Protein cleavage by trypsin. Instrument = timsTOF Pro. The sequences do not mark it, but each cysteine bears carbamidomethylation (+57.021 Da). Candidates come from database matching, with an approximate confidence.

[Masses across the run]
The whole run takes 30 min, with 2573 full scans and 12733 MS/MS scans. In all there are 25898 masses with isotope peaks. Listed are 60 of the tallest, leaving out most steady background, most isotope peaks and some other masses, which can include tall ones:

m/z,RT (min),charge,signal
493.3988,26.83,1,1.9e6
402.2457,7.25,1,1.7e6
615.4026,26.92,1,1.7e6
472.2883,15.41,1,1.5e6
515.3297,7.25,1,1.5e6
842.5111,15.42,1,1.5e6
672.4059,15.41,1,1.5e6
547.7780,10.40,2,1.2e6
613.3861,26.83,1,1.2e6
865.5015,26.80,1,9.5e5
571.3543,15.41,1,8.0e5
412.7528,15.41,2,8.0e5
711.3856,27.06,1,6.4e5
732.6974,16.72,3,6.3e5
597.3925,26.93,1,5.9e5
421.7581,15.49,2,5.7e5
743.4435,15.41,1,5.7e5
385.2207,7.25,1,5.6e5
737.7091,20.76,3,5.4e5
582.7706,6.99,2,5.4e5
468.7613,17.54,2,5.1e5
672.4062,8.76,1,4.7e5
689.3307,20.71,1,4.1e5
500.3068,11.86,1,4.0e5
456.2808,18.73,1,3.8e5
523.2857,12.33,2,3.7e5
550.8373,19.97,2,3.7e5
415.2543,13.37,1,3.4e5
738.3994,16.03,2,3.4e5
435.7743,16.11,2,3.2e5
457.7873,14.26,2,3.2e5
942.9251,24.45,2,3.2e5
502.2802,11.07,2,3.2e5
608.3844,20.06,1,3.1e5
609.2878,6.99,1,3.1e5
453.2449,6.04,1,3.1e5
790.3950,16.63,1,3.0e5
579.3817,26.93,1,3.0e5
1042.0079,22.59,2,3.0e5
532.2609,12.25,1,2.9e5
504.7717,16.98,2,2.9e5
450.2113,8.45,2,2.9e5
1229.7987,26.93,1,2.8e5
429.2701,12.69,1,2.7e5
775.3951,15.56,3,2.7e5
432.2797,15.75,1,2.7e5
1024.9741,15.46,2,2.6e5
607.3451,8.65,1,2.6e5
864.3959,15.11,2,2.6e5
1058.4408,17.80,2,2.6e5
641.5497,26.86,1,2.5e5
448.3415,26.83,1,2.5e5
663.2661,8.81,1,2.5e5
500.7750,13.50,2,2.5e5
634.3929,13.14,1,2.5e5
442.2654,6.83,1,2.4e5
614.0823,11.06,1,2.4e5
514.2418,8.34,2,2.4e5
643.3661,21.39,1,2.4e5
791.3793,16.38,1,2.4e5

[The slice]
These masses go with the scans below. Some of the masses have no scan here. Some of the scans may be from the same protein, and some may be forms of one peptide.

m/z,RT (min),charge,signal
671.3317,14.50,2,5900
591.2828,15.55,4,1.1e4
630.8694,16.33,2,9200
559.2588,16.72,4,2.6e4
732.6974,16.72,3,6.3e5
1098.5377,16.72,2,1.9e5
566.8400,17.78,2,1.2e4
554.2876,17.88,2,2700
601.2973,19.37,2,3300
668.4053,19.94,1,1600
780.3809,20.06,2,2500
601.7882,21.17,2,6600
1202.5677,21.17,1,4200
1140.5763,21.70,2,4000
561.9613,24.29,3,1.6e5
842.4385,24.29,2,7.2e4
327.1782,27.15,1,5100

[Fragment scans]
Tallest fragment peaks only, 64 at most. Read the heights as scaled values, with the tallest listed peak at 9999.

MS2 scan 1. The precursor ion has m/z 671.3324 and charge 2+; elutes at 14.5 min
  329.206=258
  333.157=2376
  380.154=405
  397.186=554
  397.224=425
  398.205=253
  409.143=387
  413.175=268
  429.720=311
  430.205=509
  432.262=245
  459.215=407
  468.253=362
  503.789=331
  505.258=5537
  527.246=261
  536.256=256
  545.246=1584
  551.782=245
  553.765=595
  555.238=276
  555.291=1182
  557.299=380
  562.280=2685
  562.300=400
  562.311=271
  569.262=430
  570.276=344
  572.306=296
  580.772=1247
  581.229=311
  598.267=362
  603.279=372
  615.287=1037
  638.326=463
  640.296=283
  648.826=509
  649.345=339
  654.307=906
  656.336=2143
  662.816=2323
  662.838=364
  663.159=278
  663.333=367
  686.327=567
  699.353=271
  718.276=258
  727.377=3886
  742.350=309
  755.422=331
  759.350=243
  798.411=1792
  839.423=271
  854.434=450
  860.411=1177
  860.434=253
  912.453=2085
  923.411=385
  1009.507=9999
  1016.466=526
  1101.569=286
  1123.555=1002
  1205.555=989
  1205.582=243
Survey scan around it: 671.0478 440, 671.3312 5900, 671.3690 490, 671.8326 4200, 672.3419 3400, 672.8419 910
Peak assignments: 397.22 y4 | 468.25 y5 +A | 555.29 y6 +S | 656.34 y7 +T | 727.38 y8 +A | 798.41 y9 +A | 912.45 y10 +N | 1009.51 y11 +P | 505.26 y11²⁺ | 1123.56 y12 +N | 562.28 y12²⁺ | 333.16 b3 +FAN | 430.21 b4 +P | 615.29 b6 +NA | 686.33 b7 +A | 1016.47 b11 | 638.33 y7-H2O | 553.77 y12-NH3²⁺ | 413.18 b4-NH3 | 598.27 b6-NH3 | 662.82 p-NH3²⁺ | 397.19 ANPN internal
Sequences that fit:
* FANPNAATSAAGIH: 0.99

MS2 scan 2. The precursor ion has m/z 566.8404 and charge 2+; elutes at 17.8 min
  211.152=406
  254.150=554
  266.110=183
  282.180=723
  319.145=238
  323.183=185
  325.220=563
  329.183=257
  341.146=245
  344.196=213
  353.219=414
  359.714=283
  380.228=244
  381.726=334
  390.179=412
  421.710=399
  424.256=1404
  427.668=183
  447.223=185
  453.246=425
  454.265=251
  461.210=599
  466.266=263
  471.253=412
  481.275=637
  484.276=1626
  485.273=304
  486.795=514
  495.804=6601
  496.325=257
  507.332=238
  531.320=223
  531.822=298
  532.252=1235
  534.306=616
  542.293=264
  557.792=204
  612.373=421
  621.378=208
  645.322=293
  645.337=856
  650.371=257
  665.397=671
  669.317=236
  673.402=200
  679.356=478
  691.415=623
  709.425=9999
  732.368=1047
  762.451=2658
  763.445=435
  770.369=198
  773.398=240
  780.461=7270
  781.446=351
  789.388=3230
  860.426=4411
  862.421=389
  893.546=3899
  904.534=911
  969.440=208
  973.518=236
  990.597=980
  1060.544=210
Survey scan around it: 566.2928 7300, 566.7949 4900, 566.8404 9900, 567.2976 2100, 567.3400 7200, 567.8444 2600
Peak assignments: 484.28 y5 | 612.37 y6 +K | 709.43 y7 +P | 780.46 y8 +A | 893.55 y9 +L | 990.60 y10 +P | 495.80 y10²⁺ | 531.32 y11²⁺ +A | 353.22 b4 | 424.26 b5 +A | 904.53 b10 | 466.27 y5-H2O | 691.42 y7-H2O | 762.45 y8-H2O | 381.73 y8-H2O²⁺ | 486.80 y10-H2O²⁺ | 282.18 APL internal | 380.23 PKPG internal | 481.28 PKPGT internal | 507.33 PLAPK internal
Sequences that fit:
* AAPLAPKPGTPL: 0.99

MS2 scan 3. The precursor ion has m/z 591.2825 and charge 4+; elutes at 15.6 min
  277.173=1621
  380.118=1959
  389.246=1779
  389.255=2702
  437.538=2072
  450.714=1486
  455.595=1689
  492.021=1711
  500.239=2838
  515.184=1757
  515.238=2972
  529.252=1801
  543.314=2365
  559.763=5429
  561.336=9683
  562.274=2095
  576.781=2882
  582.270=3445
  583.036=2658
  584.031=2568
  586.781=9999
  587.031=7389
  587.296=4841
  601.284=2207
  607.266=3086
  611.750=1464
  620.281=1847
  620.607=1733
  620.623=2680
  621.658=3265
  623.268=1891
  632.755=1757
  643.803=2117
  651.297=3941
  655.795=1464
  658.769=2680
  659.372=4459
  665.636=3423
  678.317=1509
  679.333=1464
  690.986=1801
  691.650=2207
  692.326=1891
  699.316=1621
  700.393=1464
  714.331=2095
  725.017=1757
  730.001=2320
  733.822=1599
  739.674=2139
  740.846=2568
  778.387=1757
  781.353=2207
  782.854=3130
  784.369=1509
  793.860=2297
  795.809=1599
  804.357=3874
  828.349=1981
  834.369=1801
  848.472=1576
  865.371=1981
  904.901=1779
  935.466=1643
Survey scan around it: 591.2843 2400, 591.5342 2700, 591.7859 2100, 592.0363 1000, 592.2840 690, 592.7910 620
Peak assignments: no assignments
Sequences that fit: no confident match

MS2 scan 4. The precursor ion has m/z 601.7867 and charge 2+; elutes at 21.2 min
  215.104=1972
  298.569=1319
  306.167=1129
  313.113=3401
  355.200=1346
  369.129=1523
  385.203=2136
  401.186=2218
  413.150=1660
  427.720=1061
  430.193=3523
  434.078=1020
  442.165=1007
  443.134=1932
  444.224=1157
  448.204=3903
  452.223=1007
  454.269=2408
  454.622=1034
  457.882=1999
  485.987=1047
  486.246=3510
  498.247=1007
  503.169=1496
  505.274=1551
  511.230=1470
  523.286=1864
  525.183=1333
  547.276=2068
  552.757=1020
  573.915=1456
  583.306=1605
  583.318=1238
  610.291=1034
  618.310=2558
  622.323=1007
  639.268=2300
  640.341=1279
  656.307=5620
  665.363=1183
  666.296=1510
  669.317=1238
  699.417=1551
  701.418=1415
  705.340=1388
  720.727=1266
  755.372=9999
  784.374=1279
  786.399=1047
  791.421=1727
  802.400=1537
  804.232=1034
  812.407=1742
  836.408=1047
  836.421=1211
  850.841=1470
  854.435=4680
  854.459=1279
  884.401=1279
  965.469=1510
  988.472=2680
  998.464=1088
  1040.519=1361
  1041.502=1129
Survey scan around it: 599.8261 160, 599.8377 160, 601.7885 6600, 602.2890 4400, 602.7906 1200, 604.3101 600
Peak assignments: 448.20 y5 | 547.28 y6 +V | 618.31 y7 +A | 705.34 y8 +S | 802.40 y9 +P | 988.47 y10 +W | 215.10 b2 +VD | 401.19 b3 +W | 656.31 b6 +PSA | 755.37 b7 +V | 854.44 b8 +V | 1040.52 b10 +EG | 430.19 y5-H2O | 784.37 y9-H2O | 836.42 b8-H2O | 965.47 b9-H2O | 355.20 PSAV internal | 454.27 PSAVV internal | 583.31 PSAVVE internal
Sequences that fit:
* VDWPSAVVEGGS: 0.99

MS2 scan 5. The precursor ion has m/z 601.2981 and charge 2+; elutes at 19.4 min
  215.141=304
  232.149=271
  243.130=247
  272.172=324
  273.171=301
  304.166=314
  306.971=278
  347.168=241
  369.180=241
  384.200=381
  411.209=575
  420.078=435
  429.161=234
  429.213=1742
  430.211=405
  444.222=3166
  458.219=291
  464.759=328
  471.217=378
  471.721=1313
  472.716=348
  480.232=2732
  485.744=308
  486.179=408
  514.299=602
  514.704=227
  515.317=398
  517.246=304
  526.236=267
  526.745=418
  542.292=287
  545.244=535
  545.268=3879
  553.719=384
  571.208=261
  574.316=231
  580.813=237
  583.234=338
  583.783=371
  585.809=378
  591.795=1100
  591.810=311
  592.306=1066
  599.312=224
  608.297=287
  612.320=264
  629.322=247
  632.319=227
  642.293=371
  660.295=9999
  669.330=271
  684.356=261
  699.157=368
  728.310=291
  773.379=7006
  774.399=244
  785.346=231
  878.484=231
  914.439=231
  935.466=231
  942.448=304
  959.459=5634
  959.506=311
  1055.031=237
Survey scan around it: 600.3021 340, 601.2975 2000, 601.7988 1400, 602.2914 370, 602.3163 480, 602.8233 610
Peak assignments: 347.17 y3 +DGR | 444.22 y4 +P | 545.27 y5 +T | 660.30 y6 +D | 773.38 y7 +I | 959.46 y8 +W | 480.23 y8²⁺ | 429.21 b3 +LEW | 542.29 b4 +I | 471.72 y8-NH3²⁺ | 215.14 a2 | 514.30 a4 | 429.16 DTPD internal
Sequences that fit:
* LEWIDTPDGR: 0.99

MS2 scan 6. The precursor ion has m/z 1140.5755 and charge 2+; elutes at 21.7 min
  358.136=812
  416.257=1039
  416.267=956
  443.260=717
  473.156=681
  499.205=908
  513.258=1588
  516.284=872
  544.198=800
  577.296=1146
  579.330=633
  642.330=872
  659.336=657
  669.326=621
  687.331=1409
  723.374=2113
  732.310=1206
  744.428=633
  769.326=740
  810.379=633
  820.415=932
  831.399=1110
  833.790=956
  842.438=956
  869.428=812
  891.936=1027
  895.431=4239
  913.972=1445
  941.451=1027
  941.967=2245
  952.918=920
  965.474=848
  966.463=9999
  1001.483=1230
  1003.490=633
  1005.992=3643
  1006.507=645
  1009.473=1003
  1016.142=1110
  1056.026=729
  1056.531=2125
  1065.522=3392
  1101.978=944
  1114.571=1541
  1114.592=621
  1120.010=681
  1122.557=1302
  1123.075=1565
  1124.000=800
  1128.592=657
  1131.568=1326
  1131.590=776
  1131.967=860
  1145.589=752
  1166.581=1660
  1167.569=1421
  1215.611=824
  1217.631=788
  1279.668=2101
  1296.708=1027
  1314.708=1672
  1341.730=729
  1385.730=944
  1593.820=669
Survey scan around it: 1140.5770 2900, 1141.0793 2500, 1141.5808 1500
Peak assignments: 416.26 y3 +QLR | 579.33 y4 +Y | 723.37 y6 +GS | 895.43 y8 +GD | 966.46 y9 +A | 1065.52 y10 +V | 1166.58 y11 +T | 1279.67 y12 +L | 1593.82 y16 | 941.45 y20²⁺ | 1005.99 y21²⁺ +E | 513.26 b6 | 687.33 b8 +SS | 831.40 b10 +GS | 1001.48 b12 +GL | 1114.57 b13 +L | 1215.61 b14 +T | 1314.71 b15 +V | 1385.73 b16 +A | 669.33 b8-H2O | 659.34 a8 | 1131.57 p-H2O²⁺
Sequences that fit:
* AVVEGGSSGSGLLTVAGDGSYQLR: 0.99

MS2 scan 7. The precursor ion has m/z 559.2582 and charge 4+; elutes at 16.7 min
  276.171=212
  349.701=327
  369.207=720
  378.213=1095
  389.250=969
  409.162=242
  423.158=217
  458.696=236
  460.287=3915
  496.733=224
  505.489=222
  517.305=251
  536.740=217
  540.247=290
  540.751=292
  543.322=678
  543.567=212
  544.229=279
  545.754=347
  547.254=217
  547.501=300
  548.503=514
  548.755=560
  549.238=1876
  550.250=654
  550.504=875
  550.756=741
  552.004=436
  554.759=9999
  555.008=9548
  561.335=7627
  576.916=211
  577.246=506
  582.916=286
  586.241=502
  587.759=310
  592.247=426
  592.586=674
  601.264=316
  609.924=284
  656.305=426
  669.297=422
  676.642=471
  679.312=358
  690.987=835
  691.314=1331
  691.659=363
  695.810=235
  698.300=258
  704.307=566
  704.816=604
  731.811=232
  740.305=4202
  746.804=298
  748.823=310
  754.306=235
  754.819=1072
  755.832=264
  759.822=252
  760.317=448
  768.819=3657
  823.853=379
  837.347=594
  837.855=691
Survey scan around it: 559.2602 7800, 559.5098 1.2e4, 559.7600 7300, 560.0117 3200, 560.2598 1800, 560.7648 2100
Peak assignments: no assignments
Sequences that fit: none found

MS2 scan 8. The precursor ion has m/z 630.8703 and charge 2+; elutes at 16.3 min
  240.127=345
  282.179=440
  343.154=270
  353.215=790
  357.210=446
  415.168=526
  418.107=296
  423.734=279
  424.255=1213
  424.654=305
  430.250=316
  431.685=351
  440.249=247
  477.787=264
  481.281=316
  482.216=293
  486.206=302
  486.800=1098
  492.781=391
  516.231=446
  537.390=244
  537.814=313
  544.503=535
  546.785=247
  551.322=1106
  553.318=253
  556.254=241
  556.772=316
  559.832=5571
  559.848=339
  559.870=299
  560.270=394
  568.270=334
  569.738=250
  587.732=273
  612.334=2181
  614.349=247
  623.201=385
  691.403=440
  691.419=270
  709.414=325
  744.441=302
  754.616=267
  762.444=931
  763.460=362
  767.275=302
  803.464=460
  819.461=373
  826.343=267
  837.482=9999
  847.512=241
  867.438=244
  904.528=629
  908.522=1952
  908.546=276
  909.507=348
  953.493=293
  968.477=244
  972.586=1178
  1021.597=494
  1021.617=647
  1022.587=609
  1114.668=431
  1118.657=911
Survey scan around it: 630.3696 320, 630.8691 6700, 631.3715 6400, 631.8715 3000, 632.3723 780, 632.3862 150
Relative to scan 2, this peptide measures about 128.06 Da heavier. Shared peaks include that scan's b4, b5 and b10. Shifted by that mass: that scan's y5 to 612.33 (y6 here), y7 to 837.48 (y8 here), y8 to 908.52 (y9 here), y9 to 1021.60 (y10 here), y10 to 1118.66 (y11 here).
Peak assignments: 357.21 y3 +PLQ | 612.33 y6 +PGT | 837.48 y8 +PK | 908.52 y9 +A | 1021.60 y10 +L | 1118.66 y11 +P | 559.83 y11²⁺ | 353.22 b4 | 424.26 b5 +A | 803.46 b9 | 904.53 b10 +T | 1114.67 b12 +PL | 440.25 y4-H2O | 819.46 y8-H2O | 551.32 y11-NH3²⁺ | 492.78 b11-NH3²⁺ | 282.18 APL internal
Sequences that fit:
* AAPLAPKPGTPLQ: 0.99

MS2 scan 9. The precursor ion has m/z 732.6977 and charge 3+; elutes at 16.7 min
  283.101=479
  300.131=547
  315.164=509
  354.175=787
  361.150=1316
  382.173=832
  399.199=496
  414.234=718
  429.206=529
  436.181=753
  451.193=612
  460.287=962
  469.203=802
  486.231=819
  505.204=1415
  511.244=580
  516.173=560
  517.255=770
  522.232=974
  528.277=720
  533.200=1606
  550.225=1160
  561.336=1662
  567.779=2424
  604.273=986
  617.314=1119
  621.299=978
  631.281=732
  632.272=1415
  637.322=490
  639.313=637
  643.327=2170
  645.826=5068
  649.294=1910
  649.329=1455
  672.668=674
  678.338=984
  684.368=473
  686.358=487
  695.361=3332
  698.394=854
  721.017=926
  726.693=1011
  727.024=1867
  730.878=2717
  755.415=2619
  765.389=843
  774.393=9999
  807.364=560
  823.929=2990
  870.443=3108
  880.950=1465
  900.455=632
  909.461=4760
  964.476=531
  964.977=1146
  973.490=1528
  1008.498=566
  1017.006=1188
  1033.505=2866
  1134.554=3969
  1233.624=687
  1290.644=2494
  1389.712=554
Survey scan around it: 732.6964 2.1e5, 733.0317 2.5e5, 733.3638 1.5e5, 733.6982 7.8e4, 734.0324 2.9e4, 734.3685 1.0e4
Peak assignments: 460.29 y4 | 561.34 y5 +T | 698.39 y6 +H | 755.42 y7 +G | 870.44 y8 +D | 1033.51 y9 +Y | 517.26 y9²⁺ | 1134.55 y10 +T | 567.78 y10²⁺ | 1233.62 y11 +V | 617.31 y11²⁺ | 1290.64 y12 +G | 645.83 y12²⁺ | 1389.71 y13 +V | 695.36 y13²⁺ | 730.88 y14²⁺ +A | 774.39 y15²⁺ +S | 823.93 y16²⁺ +V | 880.95 y17²⁺ +N | 909.46 y18²⁺ +G | 973.49 y19²⁺ +Q | 649.33 y19³⁺ | 1017.01 y20²⁺ +S | 678.34 y20³⁺ | 436.18 b4 | 550.23 b5 +N | 649.29 b6 +V | 807.36 b8 +SA | 686.36 y13-H2O²⁺ | 765.39 y15-H2O²⁺ | 900.46 y18-H2O²⁺ | 964.48 y19-H2O²⁺ | 964.98 y19-NH3²⁺ | 1008.50 y20-NH3²⁺ | 361.15 b3-H2O | 533.20 b5-NH3 | 631.28 b6-H2O | 632.27 b6-NH3 | 522.23 a5 | 621.30 a6 | 726.69 p-H2O³⁺ | 727.02 p-NH3³⁺ | 300.13 QGN internal | 315.16 SAVG internal | 399.20 QGNV internal
Sequences that fit:
* YSQGNVSAVGVTYDGHTALTR: 0.99

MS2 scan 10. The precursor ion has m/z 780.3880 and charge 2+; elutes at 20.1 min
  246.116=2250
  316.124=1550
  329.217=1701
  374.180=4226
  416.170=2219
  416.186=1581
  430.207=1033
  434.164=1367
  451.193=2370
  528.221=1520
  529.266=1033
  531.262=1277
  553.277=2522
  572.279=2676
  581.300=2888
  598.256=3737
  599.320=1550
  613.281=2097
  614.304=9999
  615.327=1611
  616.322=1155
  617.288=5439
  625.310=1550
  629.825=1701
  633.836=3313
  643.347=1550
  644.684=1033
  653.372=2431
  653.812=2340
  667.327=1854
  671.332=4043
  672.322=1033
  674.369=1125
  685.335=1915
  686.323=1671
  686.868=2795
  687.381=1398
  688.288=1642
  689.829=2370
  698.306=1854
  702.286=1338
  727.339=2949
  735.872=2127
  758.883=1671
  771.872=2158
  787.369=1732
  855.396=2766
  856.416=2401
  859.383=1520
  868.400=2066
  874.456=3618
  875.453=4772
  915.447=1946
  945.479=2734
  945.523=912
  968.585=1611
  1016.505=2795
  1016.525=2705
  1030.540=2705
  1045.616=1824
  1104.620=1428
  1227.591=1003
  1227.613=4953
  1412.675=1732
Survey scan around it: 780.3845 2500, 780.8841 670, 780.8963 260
Compared with scan 1, the neutral mass is about 218.11 Da heavier. The peaks in common include that scan's b4 and b7. Shifted by that mass: scan 1's y4 to 615.33 (y6 here), y7 to 874.46 (y9 here), y8 to 945.48 (y10 here), y9 to 1016.53 (y11 here), y11 to 1227.61 (y13 here).
Peak assignments: 374.18 y3 +HFA | 615.33 y6 +AGI | 874.46 y9 +TSA | 945.48 y10 +A | 1016.53 y11 +A | 1227.61 y13 +PN | 614.30 y13²⁺ | 671.33 y14²⁺ +N | 1412.68 y15 +A | 430.21 b4 | 686.32 b7 +NAA | 787.37 b8 +T | 735.87 b15²⁺ | 856.42 y9-H2O | 316.12 b3-NH3 | 598.26 b6-NH3 | 653.81 b14-NH3²⁺ | 727.34 b15-NH3²⁺ | 771.87 p-NH3²⁺
Sequences that fit:
* FANPNAATSAAGIHFA: 0.99

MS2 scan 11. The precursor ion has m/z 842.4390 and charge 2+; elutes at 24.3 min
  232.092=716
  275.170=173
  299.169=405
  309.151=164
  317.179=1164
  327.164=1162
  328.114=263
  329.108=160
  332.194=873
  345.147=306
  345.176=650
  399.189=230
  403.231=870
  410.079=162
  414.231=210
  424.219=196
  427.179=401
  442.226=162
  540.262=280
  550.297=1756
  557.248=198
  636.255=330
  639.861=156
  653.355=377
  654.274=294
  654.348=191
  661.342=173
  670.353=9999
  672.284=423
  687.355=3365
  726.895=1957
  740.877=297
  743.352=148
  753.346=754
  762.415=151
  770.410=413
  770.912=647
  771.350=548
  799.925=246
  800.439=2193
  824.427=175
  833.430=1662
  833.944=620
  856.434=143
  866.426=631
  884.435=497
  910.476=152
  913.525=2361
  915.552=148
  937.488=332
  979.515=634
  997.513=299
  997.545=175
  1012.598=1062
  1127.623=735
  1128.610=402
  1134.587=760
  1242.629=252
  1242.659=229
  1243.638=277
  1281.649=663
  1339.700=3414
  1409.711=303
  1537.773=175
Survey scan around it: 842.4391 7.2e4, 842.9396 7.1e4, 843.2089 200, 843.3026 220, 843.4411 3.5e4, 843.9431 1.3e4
Peak assignments: 275.17 y3 +AGK | 332.19 y4 +G | 403.23 y5 +A | 550.30 y6 +F | 687.36 y7 +H | 800.44 y8 +L | 913.53 y9 +L | 1012.60 y10 +V | 1127.62 y11 +D | 1242.66 y12 +D | 1339.70 y13 +P | 670.35 y13²⁺ | 726.90 y14²⁺ +L | 770.41 y15²⁺ +S | 232.09 b3 +SGS | 345.18 b4 +L | 442.23 b5 +P | 557.25 b6 +D | 672.28 b7 +D | 771.35 b8 +V | 884.44 b9 +L | 997.51 b10 +L | 1134.59 b11 +H | 1281.65 b12 +F | 1409.71 b14 +AG | 740.88 b15²⁺ +A | 1537.77 b16 +G | 661.34 y13-H2O²⁺ | 327.16 b4-H2O | 424.22 b5-H2O | 654.27 b7-H2O | 753.35 b8-H2O | 866.43 b9-H2O | 979.52 b10-H2O | 317.18 a4 | 414.23 a5 | 743.35 a8 | 833.43 p-H2O²⁺ | 328.11 PDD internal | 427.18 PDDV internal | 770.91 y15²⁺ 13C
Sequences that fit:
* SGSLPDDVLLHFAGAGK: 0.99

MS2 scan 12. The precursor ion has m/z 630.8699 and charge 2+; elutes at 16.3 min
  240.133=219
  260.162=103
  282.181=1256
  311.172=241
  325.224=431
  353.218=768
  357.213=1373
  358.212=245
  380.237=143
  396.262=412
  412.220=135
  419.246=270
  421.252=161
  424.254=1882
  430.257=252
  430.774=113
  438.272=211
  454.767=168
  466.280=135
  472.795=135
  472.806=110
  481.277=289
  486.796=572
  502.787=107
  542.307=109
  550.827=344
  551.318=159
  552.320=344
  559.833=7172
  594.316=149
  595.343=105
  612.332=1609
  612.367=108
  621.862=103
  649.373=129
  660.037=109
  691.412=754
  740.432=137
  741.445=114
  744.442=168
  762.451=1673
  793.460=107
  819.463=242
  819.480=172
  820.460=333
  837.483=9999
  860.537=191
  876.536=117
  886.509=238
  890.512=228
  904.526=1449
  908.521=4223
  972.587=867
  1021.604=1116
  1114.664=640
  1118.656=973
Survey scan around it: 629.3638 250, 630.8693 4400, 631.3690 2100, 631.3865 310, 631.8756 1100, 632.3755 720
The same precursor as scan 8 and at about the same time. The peaks in common include scan 8's b12, y3, y6, y8, y9, y10, y11 and y11²⁺.
Peak assignments: 260.16 y2 +LQ | 357.21 y3 +P | 612.33 y6 +PGT | 740.43 y7 +K | 837.48 y8 +P | 419.25 y8²⁺ | 908.52 y9 +A | 454.77 y9²⁺ | 1021.60 y10 +L | 1118.66 y11 +P | 559.83 y11²⁺ | 240.13 b3 +AAP | 353.22 b4 +L | 424.25 b5 +A | 904.53 b10 | 1114.66 b12 +PL | 819.48 y8-H2O | 820.46 y8-NH3 | 890.51 y9-H2O | 502.79 y10-NH3²⁺ | 550.83 y11-H2O²⁺ | 551.32 y11-NH3²⁺ | 886.51 b10-H2O | 325.22 a4 | 396.26 a5 | 876.54 a10 | 621.86 p-H2O²⁺ | 282.18 APL internal | 481.28 PKPGT internal
Sequences that fit:
* AAPLAPKPGTPLQ: 0.99

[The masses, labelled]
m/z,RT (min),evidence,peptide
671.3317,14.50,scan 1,FANPNAATSAAGIH
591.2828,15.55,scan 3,unassigned
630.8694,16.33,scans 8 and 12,AAPLAPKPGTPLQ
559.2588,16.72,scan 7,unassigned
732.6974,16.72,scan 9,YSQGNVSAVGVTYDGHTALTR
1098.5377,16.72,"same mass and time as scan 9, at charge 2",YSQGNVSAVGVTYDGHTALTR
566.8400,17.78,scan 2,AAPLAPKPGTPL
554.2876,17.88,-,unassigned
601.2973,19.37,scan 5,LEWIDTPDGR
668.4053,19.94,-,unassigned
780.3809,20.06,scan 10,FANPNAATSAAGIHFA
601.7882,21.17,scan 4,VDWPSAVVEGGS
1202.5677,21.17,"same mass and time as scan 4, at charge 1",VDWPSAVVEGGS
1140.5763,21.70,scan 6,AVVEGGSSGSGLLTVAGDGSYQLR
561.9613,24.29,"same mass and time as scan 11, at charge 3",SGSLPDDVLLHFAGAGK
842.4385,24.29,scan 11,SGSLPDDVLLHFAGAGK
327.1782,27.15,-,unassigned